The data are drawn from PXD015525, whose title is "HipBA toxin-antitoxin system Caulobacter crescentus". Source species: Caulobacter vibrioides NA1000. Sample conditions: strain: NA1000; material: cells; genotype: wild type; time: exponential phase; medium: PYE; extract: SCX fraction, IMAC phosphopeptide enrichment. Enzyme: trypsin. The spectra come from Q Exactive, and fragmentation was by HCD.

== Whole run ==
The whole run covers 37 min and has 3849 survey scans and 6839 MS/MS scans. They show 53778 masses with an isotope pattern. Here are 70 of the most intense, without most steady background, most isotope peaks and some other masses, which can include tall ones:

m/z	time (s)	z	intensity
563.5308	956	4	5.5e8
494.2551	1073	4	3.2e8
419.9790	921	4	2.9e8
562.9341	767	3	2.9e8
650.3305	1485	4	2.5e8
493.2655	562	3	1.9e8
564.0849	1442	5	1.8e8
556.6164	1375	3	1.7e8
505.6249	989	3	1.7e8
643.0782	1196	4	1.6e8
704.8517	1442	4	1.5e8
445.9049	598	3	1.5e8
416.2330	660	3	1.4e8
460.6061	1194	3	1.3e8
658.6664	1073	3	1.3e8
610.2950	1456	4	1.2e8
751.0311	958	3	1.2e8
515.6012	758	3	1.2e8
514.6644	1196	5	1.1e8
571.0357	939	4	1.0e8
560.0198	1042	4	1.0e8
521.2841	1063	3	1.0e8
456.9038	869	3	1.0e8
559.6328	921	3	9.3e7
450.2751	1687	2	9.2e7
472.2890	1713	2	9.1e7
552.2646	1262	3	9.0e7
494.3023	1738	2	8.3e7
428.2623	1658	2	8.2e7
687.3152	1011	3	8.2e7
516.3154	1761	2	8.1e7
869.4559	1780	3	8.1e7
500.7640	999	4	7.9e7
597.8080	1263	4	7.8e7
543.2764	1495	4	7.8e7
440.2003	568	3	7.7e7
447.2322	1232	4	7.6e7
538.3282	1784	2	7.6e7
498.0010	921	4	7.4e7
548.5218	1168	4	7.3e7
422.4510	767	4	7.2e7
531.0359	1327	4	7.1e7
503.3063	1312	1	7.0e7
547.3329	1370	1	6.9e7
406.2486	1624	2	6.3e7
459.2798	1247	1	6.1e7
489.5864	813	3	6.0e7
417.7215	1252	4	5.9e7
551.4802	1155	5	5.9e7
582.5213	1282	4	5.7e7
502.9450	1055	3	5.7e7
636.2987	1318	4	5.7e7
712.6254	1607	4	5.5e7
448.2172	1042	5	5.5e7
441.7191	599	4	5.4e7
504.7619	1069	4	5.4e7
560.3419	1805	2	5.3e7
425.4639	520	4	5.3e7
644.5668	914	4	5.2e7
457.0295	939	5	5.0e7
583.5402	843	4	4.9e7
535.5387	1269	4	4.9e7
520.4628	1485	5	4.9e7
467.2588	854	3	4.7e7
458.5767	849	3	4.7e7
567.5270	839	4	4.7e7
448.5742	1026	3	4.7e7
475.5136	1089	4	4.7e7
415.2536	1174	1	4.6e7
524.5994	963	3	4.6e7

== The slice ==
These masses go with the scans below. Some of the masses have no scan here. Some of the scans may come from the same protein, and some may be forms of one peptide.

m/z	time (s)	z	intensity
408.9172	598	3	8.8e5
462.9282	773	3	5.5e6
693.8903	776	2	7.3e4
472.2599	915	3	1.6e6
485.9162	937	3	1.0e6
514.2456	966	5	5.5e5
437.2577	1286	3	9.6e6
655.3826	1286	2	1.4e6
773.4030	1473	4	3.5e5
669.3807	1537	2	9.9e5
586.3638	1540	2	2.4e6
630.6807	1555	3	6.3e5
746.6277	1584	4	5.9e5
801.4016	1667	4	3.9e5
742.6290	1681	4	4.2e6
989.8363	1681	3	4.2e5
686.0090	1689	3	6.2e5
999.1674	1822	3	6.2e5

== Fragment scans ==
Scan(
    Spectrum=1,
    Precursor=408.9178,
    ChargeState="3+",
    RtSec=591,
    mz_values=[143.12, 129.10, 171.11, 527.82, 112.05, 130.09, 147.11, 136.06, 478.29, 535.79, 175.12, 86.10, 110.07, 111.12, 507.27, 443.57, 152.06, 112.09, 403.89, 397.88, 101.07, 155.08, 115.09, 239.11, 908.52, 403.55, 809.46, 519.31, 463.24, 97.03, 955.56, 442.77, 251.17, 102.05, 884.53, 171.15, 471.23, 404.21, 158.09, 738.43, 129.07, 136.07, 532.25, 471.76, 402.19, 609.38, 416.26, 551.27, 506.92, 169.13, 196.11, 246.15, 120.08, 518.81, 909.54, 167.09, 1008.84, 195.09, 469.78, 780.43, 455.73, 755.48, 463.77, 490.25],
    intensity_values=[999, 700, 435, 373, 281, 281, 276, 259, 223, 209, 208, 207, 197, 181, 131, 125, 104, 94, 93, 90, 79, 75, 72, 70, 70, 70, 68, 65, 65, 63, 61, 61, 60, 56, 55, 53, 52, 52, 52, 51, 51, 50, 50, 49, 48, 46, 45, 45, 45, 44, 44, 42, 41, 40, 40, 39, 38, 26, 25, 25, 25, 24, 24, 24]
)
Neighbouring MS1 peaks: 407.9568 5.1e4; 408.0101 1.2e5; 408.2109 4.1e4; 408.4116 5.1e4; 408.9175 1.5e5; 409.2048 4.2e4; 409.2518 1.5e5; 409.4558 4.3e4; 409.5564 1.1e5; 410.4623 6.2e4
First choice: AVVAENRPLKK (prob. 99%)
Source protein: Multifunctional fatty acid oxidation complex subunit alpha FadJ (fadJ, A0A0H3CEI3)
Fragment annotation: {"143.12": "a2", "129.10": "y1-H2O", "171.11": "b2", "527.82": "y9²⁺", "130.09": "y1-NH3", "147.11": "y1", "478.29": "y8²⁺", "86.10": "Imm-L/I", "112.09": "Imm-R-NH3", "519.31": "y9-NH3²⁺", "955.56": "y8", "442.77": "y7²⁺", "102.05": "Imm-E", "884.53": "y7", "471.23": "internal-AENR", "518.81": "y9-H2O²⁺", "755.48": "y6"}

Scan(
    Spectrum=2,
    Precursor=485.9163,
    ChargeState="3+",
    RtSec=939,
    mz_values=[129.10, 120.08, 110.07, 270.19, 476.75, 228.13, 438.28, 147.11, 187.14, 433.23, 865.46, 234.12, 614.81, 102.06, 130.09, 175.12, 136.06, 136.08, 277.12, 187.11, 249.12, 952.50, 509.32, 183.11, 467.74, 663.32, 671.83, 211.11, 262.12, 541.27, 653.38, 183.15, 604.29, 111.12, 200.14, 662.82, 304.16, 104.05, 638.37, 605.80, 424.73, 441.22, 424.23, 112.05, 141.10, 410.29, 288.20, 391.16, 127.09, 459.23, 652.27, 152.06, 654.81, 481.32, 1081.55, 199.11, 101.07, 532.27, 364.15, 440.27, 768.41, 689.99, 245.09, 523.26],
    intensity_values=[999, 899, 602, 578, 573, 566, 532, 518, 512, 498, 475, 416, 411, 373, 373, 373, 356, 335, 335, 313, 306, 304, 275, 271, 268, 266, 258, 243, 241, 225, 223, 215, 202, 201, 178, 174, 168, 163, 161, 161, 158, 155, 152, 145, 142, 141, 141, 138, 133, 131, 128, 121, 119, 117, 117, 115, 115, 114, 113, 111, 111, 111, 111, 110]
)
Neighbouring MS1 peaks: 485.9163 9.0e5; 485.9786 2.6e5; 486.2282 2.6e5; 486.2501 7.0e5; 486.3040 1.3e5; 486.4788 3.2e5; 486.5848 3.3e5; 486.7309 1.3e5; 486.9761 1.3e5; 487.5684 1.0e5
First choice: INFESPDNVRHK (prob. 99%)
Source protein: Transcription termination factor Rho (rho, A0A0H3CG88)
Fragment annotation: {"129.10": "y1-H2O", "120.08": "Imm-F", "110.07": "Imm-H", "476.75": "y8²⁺", "228.13": "b2", "147.11": "y1", "433.23": "y7²⁺", "865.46": "y7", "234.12": "internal-NF-CO", "614.81": "y10²⁺", "102.06": "Imm-E", "130.09": "y1-NH3", "277.12": "internal-FE", "249.12": "internal-FE-CO", "952.50": "y8", "467.74": "y8-H2O²⁺", "663.32": "y11-NH3²⁺", "671.83": "y11²⁺", "211.11": "b2-NH3", "262.12": "internal-NF", "541.27": "y9²⁺", "653.38": "y5", "200.14": "a2", "662.82": "y11-H2O²⁺", "605.80": "y10-H2O²⁺", "424.73": "y7-H2O²⁺ iso1", "424.23": "y7-H2O²⁺", "391.16": "internal-NFE", "532.27": "y9-H2O²⁺", "364.15": "internal-FES", "440.27": "y3", "768.41": "y6"}

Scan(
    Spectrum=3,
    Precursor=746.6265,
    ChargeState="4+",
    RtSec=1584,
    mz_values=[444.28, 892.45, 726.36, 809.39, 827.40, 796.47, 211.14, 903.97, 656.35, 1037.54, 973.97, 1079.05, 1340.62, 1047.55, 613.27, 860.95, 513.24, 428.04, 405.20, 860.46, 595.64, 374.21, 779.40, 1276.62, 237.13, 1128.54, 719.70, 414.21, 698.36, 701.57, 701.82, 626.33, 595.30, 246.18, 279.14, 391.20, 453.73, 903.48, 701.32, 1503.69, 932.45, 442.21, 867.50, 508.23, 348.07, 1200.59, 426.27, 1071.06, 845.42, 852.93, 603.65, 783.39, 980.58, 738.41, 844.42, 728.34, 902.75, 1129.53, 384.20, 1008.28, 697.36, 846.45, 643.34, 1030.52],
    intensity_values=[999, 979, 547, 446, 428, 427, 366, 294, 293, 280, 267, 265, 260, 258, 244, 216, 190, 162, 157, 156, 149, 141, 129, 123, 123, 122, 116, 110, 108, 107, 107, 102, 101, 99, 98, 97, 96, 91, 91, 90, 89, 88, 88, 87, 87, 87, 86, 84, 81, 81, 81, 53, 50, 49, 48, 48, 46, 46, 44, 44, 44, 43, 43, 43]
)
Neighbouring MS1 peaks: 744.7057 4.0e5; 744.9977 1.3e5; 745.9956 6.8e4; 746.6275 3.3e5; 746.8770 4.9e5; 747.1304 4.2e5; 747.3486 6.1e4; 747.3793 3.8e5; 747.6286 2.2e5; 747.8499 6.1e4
First choice: VHFDNLTPLYPEERLNM[Oxidation]ELPDPTVK (prob. 99%)
Source protein: Transcription termination factor Rho (rho, A0A0H3CG88)
Fragment annotation: {"444.28": "y4", "892.45": "y15²⁺", "726.36": "b6", "809.39": "b7-H2O", "827.40": "b7", "211.14": "internal-PL", "903.97": "b15-H2O²⁺", "656.35": "y6", "1037.54": "b9", "973.97": "y16²⁺", "1079.05": "y18²⁺", "613.27": "b5", "405.20": "b7-H2O²⁺", "595.64": "y15³⁺ iso1", "374.21": "internal-PLY", "779.40": "y13²⁺", "237.13": "b2", "719.70": "y18³⁺", "414.21": "b7²⁺", "698.36": "a6", "595.30": "y15³⁺", "246.18": "y2", "453.73": "b8-H2O²⁺", "1200.59": "b10", "426.27": "y4-H2O", "384.20": "b3", "1030.52": "y17²⁺"}

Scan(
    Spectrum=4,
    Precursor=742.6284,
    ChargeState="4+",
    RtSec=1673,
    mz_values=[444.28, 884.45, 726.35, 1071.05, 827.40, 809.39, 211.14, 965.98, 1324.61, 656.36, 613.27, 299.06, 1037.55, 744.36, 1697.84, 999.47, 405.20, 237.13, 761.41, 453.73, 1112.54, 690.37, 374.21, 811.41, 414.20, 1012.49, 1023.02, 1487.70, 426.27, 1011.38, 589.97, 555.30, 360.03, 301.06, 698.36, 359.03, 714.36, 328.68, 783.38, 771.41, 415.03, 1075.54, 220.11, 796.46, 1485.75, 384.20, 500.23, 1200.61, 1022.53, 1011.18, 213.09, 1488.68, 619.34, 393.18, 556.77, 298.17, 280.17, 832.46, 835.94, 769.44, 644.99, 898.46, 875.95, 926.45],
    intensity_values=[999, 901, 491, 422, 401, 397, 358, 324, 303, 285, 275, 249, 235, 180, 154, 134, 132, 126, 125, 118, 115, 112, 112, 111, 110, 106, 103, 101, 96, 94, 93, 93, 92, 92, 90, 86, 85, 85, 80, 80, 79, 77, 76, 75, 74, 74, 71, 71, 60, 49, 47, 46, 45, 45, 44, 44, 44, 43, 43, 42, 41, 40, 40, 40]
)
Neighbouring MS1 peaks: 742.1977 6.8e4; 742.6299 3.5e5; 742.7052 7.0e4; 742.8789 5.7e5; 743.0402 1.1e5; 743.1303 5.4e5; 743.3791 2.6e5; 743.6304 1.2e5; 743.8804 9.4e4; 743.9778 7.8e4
Relative to scan 3, the neutral mass is about 15.99 Da lighter. The peaks in common include that scan's b5, b6, b7, b7²⁺, b9, b10, y4 and y6. Shifted by that mass, divided by the ion's charge: scan 3's y13²⁺ to 771.41, y15²⁺ to 884.45, y15³⁺ to 589.97, y16²⁺ to 965.98, y17²⁺ to 1022.53.
First choice: VHFDNLTPLYPEERLNMELPDPTVK (prob. 99%)
Source protein: Transcription termination factor Rho (rho, A0A0H3CG88)
Fragment annotation: {"444.28": "y4", "884.45": "y15²⁺", "726.35": "b6", "1071.05": "y18²⁺", "827.40": "b7", "809.39": "b7-H2O", "211.14": "internal-PL", "965.98": "y16²⁺", "656.36": "y6", "613.27": "b5", "1037.55": "b9", "405.20": "b7-H2O²⁺", "237.13": "b2", "453.73": "b8-H2O²⁺", "374.21": "internal-PLY", "414.20": "b7²⁺", "1012.49": "y9-NH3", "1023.02": "y17²⁺ iso1", "426.27": "y4-H2O", "589.97": "y15³⁺", "698.36": "y12-NH3²⁺", "714.36": "y18³⁺", "328.68": "y6²⁺", "771.41": "y13²⁺", "384.20": "b3", "1200.61": "b10", "1022.53": "y17²⁺", "213.09": "internal-PD", "298.17": "internal-PTV", "280.17": "internal-PTV-H2O", "769.44": "y7", "875.95": "y15-NH3²⁺"}

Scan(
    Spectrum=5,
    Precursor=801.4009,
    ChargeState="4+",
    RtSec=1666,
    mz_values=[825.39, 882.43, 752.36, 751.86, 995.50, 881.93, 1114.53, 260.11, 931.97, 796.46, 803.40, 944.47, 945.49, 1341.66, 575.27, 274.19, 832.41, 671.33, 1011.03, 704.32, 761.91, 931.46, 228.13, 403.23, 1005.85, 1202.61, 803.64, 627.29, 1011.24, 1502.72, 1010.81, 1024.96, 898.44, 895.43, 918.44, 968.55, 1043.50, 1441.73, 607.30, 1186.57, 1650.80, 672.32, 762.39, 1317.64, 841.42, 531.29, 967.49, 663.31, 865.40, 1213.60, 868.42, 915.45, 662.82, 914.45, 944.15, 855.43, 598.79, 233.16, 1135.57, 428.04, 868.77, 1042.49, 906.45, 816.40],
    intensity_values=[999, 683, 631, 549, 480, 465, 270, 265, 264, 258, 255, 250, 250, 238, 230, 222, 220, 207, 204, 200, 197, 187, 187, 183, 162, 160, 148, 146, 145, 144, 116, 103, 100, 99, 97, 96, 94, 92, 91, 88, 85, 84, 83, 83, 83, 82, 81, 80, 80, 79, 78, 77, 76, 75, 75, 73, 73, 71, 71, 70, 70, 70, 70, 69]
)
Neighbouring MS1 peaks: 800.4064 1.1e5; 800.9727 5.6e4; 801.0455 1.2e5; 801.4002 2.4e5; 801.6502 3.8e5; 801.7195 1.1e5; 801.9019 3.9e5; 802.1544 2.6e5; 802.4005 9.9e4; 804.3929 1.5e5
First choice: GMALNLERDNVGAVIFGQDQEIKEGDEVR (prob. 99%)
Source protein: ATP synthase subunit alpha (atpA, B8H5I2)
Fragment annotation: {"825.39": "y14²⁺", "882.43": "y15²⁺ iso1", "752.36": "y13²⁺ iso1", "751.86": "y13²⁺", "995.50": "y18²⁺", "881.93": "y15²⁺", "1114.53": "b10", "260.11": "b3", "931.97": "y16²⁺ iso1", "945.49": "y8", "1341.66": "b13", "575.27": "y5", "274.19": "y2", "832.41": "y7", "671.33": "b13²⁺", "704.32": "y6", "931.46": "y16²⁺", "228.13": "internal-LN", "403.23": "y3", "1202.61": "y10", "627.29": "b12-NH3²⁺", "1502.72": "y13", "607.30": "b11²⁺", "1317.64": "y11", "1213.60": "b11", "868.42": "y23³⁺", "662.82": "b13-NH3²⁺", "944.15": "y25³⁺", "598.79": "b11-NH3²⁺", "816.40": "y14-H2O²⁺"}

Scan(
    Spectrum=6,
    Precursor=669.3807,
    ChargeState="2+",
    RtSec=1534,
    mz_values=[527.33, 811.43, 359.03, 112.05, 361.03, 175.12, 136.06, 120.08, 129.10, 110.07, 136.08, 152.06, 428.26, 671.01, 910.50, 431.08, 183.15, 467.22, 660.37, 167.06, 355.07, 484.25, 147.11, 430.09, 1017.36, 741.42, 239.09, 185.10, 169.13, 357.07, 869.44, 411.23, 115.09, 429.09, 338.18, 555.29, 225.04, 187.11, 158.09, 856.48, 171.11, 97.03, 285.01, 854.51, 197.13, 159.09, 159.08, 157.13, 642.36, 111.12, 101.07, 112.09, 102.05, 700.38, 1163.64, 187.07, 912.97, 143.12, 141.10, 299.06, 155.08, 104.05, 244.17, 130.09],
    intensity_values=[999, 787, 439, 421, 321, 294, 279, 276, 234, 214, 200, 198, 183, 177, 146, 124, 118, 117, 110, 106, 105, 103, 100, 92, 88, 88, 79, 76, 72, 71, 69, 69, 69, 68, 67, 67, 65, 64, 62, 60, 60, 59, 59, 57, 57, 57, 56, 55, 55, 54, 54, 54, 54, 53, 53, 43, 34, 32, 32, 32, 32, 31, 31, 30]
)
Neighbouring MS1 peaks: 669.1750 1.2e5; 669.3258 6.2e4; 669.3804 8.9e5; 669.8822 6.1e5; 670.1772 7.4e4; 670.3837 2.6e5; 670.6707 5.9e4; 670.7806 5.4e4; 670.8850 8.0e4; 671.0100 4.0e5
First choice: [Formyl]-RLGEIVDVPVGR (prob. 85%); or another sequence or form (prob. 15%)
Source protein: ATP synthase subunit alpha (atpA, B8H5I2)
Fragment annotation: {"527.33": "y5", "811.43": "b7", "175.12": "y1", "428.26": "y4", "910.50": "b8", "467.22": "b4-NH3", "660.37": "precursor-H2O²⁺", "484.25": "b4", "741.42": "y7", "185.10": "b1", "411.23": "y4-NH3", "338.18": "b3-NH3", "158.09": "y1-NH3", "854.51": "y8", "642.36": "y6", "112.09": "Imm-R-NH3", "102.05": "Imm-E", "1163.64": "b11"}

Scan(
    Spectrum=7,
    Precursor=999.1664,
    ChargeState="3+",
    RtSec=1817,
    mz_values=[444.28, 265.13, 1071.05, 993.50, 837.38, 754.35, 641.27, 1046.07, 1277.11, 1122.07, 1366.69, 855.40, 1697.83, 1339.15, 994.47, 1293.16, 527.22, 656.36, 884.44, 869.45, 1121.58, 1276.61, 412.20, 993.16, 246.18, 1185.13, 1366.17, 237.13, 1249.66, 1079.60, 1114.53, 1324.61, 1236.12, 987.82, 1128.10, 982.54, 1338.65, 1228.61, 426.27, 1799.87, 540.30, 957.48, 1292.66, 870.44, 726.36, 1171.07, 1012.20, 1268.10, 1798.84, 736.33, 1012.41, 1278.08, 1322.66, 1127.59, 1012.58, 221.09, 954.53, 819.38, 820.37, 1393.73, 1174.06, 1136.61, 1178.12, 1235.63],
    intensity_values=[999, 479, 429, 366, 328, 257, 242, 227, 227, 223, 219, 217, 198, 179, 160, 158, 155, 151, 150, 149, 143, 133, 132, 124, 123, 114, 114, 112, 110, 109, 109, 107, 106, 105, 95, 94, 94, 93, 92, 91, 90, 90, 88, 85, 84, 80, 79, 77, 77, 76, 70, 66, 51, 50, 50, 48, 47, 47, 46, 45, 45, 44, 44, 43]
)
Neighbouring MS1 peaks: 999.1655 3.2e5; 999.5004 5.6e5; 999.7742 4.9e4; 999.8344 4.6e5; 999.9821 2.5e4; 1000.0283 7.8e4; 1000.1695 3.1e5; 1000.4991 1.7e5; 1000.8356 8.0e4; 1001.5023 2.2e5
First choice: [Formyl]-VHFDNLTPLYPEERLNMELPDPTVK (prob. 40%); or another sequence or form (prob. 60%)
Source protein: Transcription termination factor Rho (rho, A0A0H3CG88), if the peptide is right
Fragment annotation: {"444.28": "y4", "265.13": "b2", "1071.05": "y18²⁺", "993.50": "precursor-NH3³⁺", "837.38": "b7-H2O", "754.35": "b6", "641.27": "b5", "1277.11": "b21²⁺ iso1", "1122.07": "y19²⁺ iso1", "855.40": "b7", "1293.16": "y22²⁺ iso1", "527.22": "b4", "656.36": "y6", "884.44": "y15²⁺", "1121.58": "y19²⁺", "1276.61": "b21²⁺", "412.20": "b3", "993.16": "precursor-H2O³⁺", "246.18": "y2", "1366.17": "y23²⁺", "237.13": "a2", "1228.61": "b10", "426.27": "y4-H2O", "957.48": "y16-NH3²⁺", "1292.66": "y22²⁺", "870.44": "b14²⁺", "726.36": "a6", "1268.10": "b21-NH3²⁺", "736.33": "b6-H2O", "1178.12": "y20²⁺"}

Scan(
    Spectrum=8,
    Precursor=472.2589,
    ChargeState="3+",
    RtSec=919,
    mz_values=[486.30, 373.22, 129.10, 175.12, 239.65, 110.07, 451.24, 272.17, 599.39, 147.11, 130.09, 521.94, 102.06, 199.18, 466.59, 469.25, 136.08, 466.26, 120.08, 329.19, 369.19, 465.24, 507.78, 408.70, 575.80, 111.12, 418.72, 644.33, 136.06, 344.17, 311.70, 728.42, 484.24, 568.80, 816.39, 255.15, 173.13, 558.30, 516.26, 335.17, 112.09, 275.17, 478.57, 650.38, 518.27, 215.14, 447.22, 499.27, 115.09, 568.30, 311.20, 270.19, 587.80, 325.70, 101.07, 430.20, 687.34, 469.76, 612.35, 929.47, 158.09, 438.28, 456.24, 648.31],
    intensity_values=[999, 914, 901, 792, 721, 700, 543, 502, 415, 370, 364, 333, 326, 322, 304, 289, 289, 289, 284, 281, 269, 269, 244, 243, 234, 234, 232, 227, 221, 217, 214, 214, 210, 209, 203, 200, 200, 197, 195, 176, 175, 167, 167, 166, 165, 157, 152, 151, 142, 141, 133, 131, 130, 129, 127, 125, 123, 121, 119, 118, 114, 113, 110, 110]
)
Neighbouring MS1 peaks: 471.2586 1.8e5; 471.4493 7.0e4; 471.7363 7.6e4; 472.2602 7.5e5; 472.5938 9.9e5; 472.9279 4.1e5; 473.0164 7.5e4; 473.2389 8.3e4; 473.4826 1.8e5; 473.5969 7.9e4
First choice: [Formyl]-SGTRKEELITPR (prob. 85%); or another sequence or form (prob. 15%)
Source protein: Transcription termination factor Rho (rho, A0A0H3CG88)
Fragment annotation: {"486.30": "y4", "373.22": "y3", "175.12": "y1", "272.17": "y2", "599.39": "y5", "102.06": "Imm-E", "466.59": "precursor-H2O³⁺ iso1", "466.26": "precursor-H2O³⁺", "465.24": "b8²⁺", "408.70": "b7²⁺", "344.17": "b6²⁺", "728.42": "y6", "816.39": "b7", "255.15": "y2-NH3", "558.30": "b5", "335.17": "b6-H2O²⁺", "112.09": "Imm-R-NH3", "430.20": "b4", "687.34": "b6", "929.47": "b8", "158.09": "y1-NH3"}

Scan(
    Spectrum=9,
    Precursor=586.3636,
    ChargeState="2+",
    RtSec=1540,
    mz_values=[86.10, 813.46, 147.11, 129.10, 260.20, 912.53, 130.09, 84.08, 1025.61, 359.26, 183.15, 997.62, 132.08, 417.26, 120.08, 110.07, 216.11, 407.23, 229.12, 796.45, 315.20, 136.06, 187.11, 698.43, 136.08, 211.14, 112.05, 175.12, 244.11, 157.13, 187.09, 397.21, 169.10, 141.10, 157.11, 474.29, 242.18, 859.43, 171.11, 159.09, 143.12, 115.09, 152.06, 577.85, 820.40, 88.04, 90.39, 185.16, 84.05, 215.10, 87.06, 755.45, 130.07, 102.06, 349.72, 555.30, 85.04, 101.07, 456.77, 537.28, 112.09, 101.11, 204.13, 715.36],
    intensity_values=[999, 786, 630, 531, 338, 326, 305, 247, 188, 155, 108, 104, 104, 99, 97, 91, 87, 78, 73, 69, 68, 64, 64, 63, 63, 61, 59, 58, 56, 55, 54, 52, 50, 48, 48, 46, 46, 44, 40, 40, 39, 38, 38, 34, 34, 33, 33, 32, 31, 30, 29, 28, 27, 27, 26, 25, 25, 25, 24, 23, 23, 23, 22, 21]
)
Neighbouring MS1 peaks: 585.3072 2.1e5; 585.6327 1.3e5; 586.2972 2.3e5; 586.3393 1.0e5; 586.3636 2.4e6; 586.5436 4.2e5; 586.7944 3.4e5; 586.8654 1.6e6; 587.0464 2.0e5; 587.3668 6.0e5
First choice: RIFPAIDVLK (prob. 99%)
Source protein: Transcription termination factor Rho (rho, A0A0H3CG88)
Fragment annotation: {"86.10": "Imm-L/I", "813.46": "b7", "147.11": "y1", "129.10": "y1-H2O", "260.20": "y2", "912.53": "b8", "130.09": "y1-NH3", "84.08": "Imm-K-NH3", "1025.61": "b9", "359.26": "y3", "997.62": "a9", "417.26": "b3", "120.08": "Imm-F", "407.23": "b7²⁺", "229.12": "internal-ID", "187.11": "internal-DV-CO", "698.43": "b6", "397.21": "internal-PAID", "169.10": "internal-PA", "141.10": "internal-PA-CO", "474.29": "y4", "242.18": "y2-H2O", "577.85": "precursor-NH3²⁺", "88.04": "Imm-D", "215.10": "internal-DV", "349.72": "b6²⁺", "456.77": "b8²⁺", "112.09": "Imm-R-NH3", "101.11": "Imm-K"}

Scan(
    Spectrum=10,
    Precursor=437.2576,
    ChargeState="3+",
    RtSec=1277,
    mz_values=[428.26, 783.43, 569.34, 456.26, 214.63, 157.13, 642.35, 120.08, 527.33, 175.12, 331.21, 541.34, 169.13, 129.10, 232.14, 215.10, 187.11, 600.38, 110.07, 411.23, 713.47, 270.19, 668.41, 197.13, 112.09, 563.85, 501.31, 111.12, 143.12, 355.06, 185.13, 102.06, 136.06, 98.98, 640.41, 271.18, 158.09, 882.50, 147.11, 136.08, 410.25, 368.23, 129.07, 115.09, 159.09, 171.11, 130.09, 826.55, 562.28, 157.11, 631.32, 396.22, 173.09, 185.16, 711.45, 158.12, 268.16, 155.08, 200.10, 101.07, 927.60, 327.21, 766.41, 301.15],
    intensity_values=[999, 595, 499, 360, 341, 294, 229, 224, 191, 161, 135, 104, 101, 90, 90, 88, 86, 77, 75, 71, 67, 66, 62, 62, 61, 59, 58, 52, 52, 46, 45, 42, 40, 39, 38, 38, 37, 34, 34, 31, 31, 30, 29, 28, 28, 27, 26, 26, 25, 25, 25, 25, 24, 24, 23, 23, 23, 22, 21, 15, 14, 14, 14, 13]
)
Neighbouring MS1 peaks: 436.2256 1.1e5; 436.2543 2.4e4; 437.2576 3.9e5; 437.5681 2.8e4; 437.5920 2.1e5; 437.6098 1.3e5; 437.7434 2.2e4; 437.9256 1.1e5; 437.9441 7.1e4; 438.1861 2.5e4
Relative to scan 6, this peptide measures about 28.00 Da lighter. The peaks in common include that scan's y1, y4, y5 and y6. Shifted by that mass: scan 6's b4 to 456.26, b7 to 783.43, b8 to 882.50.
First choice: RLGEIVDVPVGR (prob. 99%)
Source protein: ATP synthase subunit alpha (atpA, B8H5I2)
Fragment annotation: {"428.26": "y4", "783.43": "b7", "569.34": "b5", "456.26": "b4", "214.63": "y4²⁺", "642.35": "y6", "527.33": "y5", "175.12": "y1", "331.21": "y3", "541.34": "a5", "169.13": "internal-VP-CO", "232.14": "y2", "215.10": "internal-VD", "187.11": "internal-VD-CO", "411.23": "y4-NH3", "270.19": "b2", "668.41": "b6", "197.13": "internal-VP", "112.09": "Imm-R-NH3", "143.12": "internal-LG-CO", "102.06": "Imm-E", "640.41": "a6", "158.09": "y1-NH3", "882.50": "b8", "410.25": "y4-H2O", "171.11": "internal-LG", "157.11": "y1-H2O", "327.21": "b3", "766.41": "b7-NH3"}

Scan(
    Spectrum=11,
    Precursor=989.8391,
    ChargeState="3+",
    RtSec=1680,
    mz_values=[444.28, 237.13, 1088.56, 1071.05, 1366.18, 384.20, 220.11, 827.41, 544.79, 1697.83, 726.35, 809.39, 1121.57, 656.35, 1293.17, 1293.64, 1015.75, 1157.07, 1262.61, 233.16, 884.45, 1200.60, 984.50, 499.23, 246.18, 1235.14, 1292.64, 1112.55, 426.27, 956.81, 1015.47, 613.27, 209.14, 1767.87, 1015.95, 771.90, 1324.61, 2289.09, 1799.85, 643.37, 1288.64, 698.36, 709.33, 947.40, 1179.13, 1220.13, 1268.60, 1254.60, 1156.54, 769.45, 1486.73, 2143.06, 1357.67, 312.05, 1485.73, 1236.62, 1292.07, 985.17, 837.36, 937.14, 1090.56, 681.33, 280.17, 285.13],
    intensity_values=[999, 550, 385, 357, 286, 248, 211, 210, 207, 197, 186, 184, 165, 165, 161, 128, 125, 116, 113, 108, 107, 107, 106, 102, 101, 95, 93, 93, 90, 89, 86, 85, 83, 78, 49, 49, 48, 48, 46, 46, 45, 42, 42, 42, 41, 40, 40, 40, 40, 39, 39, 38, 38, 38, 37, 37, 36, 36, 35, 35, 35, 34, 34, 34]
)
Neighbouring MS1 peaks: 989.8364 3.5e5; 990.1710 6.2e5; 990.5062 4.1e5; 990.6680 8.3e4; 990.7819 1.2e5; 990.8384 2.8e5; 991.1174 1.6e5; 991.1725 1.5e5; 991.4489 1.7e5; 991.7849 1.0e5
The same neutral mass as scan 4, at another charge and at about the same time. Shared peaks include scan 4's b6, b7, b10, y4, y6, y7, y15²⁺ and y18²⁺.
First choice: VHFDNLTPLYPEERLNMELPDPTVK (prob. 90%)
Source protein: Transcription termination factor Rho (rho, A0A0H3CG88)
Fragment annotation: {"444.28": "y4", "237.13": "b2", "1071.05": "y18²⁺", "1366.18": "y23²⁺", "384.20": "b3", "827.41": "b7", "726.35": "b6", "809.39": "b7-H2O", "1121.57": "y19²⁺", "656.35": "y6", "1262.61": "b21²⁺", "884.45": "y15²⁺", "1200.60": "b10", "499.23": "b4", "246.18": "y2", "1235.14": "y21²⁺", "1292.64": "y22²⁺", "426.27": "y4-H2O", "956.81": "y24³⁺", "613.27": "b5", "209.14": "a2", "698.36": "y12-NH3²⁺", "709.33": "b6-NH3", "769.45": "y7", "1357.67": "y23-NH3²⁺", "285.13": "internal-HF"}

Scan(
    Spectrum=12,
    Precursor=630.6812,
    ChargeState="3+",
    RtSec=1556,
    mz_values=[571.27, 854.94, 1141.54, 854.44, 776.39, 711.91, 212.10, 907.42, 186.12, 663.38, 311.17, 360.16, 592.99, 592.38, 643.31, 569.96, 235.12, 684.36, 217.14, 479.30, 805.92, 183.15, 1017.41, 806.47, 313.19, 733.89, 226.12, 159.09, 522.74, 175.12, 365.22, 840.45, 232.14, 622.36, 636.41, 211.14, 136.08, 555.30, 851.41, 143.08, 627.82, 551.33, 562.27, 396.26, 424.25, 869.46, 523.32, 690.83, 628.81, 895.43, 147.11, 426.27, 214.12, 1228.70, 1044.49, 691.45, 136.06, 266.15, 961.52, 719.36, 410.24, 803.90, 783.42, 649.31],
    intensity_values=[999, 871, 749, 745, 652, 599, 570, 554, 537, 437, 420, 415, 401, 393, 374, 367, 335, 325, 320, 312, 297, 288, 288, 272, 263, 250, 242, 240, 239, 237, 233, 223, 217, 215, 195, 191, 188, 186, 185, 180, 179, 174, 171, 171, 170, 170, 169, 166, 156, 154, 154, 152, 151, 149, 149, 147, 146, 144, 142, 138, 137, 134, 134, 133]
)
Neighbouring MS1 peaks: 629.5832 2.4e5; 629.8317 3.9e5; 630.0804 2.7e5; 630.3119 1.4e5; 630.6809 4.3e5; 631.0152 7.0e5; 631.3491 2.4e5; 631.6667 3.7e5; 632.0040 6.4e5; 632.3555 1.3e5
First choice: LPNVVLLPHMGSATVEGR (prob. 99%)
Source protein: Gluconate 2-dehydrogenase/glyoxylate reductase/hydroxypyruvate reductase (CCNA_03838, A0A0H3CE75)
Fragment annotation: {"571.27": "y11²⁺", "1141.54": "y11", "776.39": "y8", "907.42": "y9", "311.17": "internal-PNV", "592.99": "y17³⁺", "684.36": "y13²⁺", "183.15": "a2", "313.19": "internal-NVV", "733.89": "y14²⁺", "522.74": "y10²⁺", "175.12": "y1", "840.45": "y16²⁺", "232.14": "y2", "636.41": "b6", "211.14": "b2", "627.82": "y12²⁺", "562.27": "y11-H2O²⁺", "396.26": "a4", "424.25": "b4", "523.32": "b5", "426.27": "internal-NVVL", "1044.49": "y10", "719.36": "y7", "410.24": "internal-PNVV", "783.42": "y15²⁺"}

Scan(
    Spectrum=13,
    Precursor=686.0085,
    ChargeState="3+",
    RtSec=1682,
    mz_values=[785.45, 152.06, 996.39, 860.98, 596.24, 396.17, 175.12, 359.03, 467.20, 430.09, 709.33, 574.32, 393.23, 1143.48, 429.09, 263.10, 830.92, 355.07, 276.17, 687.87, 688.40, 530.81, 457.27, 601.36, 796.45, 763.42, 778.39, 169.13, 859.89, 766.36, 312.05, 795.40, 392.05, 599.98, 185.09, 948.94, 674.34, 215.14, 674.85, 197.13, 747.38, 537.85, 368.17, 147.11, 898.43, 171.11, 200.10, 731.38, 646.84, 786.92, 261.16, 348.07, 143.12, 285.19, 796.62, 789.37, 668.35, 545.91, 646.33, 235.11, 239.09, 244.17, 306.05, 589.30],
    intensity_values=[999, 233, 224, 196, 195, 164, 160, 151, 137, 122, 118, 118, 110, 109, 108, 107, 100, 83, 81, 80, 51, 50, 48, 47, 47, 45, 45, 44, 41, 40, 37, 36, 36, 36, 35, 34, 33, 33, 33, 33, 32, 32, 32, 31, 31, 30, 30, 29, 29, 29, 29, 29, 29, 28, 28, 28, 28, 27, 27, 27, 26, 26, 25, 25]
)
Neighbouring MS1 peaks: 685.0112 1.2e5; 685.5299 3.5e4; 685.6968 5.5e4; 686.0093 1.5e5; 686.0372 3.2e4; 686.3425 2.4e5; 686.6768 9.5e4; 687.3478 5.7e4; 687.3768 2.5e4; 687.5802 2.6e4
First choice: [Gln->pyro-Glu]-QFHAELGDDFKPSALLER (prob. 99%)
Source protein: Multifunctional fatty acid oxidation complex subunit alpha FadJ (fadJ, A0A0H3CEI3)
Fragment annotation: {"785.45": "y7", "996.39": "b9", "596.24": "b5", "396.17": "b3", "175.12": "y1", "467.20": "b4", "709.33": "b6", "393.23": "y7²⁺", "1143.48": "b10", "263.10": "internal-DF", "830.92": "y15²⁺", "276.17": "internal-FK", "688.40": "y6", "530.81": "y9²⁺", "457.27": "y8²⁺", "601.36": "y5", "766.36": "b7", "795.40": "y14²⁺", "599.98": "y16³⁺", "185.09": "internal-PS", "674.34": "y12²⁺", "368.17": "a3", "171.11": "internal-LG", "143.12": "internal-LG-CO", "235.11": "internal-DF-CO"}

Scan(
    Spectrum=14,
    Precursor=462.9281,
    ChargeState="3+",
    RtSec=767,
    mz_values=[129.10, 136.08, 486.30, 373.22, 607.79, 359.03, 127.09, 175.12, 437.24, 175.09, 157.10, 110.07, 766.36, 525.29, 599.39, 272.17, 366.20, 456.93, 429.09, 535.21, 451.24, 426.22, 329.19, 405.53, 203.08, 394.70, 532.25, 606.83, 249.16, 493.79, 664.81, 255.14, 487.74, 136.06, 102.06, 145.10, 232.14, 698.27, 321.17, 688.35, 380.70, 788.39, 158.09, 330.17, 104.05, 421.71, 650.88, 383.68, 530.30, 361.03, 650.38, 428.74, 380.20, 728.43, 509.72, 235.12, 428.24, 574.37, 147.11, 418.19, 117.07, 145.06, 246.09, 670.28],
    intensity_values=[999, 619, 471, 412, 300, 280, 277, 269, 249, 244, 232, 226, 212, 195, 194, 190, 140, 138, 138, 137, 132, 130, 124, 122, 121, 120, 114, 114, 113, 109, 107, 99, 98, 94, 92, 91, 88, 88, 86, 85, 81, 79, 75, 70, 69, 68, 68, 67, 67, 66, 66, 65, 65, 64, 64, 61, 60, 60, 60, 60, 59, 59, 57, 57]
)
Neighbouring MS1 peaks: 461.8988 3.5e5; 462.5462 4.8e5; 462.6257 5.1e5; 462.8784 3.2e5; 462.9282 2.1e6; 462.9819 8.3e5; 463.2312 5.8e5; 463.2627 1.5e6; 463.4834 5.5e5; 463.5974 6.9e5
Compared with scan 8, the neutral mass is about 27.99 Da lighter. The peaks in common include scan 8's y1, y2, y3, y4, y5 and y6. Moved by the same mass, divided by the ion's charge: that scan's b5 to 530.30, b7 to 788.39, b7²⁺ to 394.70, b8²⁺ to 451.24.
First choice: SGTRKEELITPR (prob. 99%)
Source protein: Transcription termination factor Rho (rho, A0A0H3CG88)
Fragment annotation: {"486.30": "y4", "373.22": "y3", "175.12": "y1", "599.39": "y5", "272.17": "y2", "456.93": "precursor-H2O³⁺", "451.24": "b8²⁺", "394.70": "b7²⁺", "606.83": "b11²⁺", "255.14": "y2-NH3", "102.06": "Imm-E", "321.17": "b6-H2O²⁺", "788.39": "b7", "158.09": "y1-NH3", "650.88": "y11²⁺ iso1", "530.30": "b5", "650.38": "y11²⁺", "728.43": "y6", "117.07": "a2", "145.06": "b2"}

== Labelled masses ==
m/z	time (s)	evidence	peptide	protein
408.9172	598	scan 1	AVVAENRPLKK	fadJ
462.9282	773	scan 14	SGTRKEELITPR	rho
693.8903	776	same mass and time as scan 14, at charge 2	SGTRKEELITPR	rho
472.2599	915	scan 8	[Formyl]-SGTRKEELITPR	rho
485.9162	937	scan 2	INFESPDNVRHK	rho
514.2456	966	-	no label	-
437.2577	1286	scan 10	RLGEIVDVPVGR	atpA
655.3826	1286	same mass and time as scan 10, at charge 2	RLGEIVDVPVGR	atpA
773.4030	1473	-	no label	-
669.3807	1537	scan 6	[Formyl]-RLGEIVDVPVGR	atpA
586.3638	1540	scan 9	RIFPAIDVLK	rho
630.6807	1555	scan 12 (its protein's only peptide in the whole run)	LPNVVLLPHMGSATVEGR	Gluconate 2-dehydrogenase/glyoxylate reductase/hydroxypyruvate reductase (A0A0H3CE75) (rests on one peptide)
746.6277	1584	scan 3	VHFDNLTPLYPEERLNM[Oxidation]ELPDPTVK	rho
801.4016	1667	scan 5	GMALNLERDNVGAVIFGQDQEIKEGDEVR	atpA
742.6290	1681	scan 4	VHFDNLTPLYPEERLNMELPDPTVK	rho
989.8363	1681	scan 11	VHFDNLTPLYPEERLNMELPDPTVK	rho
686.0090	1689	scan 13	[Gln->pyro-Glu]-QFHAELGDDFKPSALLER	fadJ
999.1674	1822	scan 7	[Formyl]-VHFDNLTPLYPEERLNMELPDPTVK (only a guess)	rho, if the peptide is right

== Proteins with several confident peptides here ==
- Scans 1 and 13: 2 peptides of Multifunctional fatty acid oxidation complex subunit alpha FadJ (fadJ, A0A0H3CEI3). These scans cover residues 196-206 and 668-685 of its 696 residues.
- Scans 2, 3, 4, 8, 9, 11 and 14: 4 peptides of Transcription termination factor Rho (rho, A0A0H3CG88). These scans cover residues 178-214 and 412-433 of its 477 residues. Scan 7 may belong here too.
- Scans 5, 6 and 10: 2 peptides of ATP synthase subunit alpha (atpA, B8H5I2). These scans cover residues 62-102 of its 510 residues.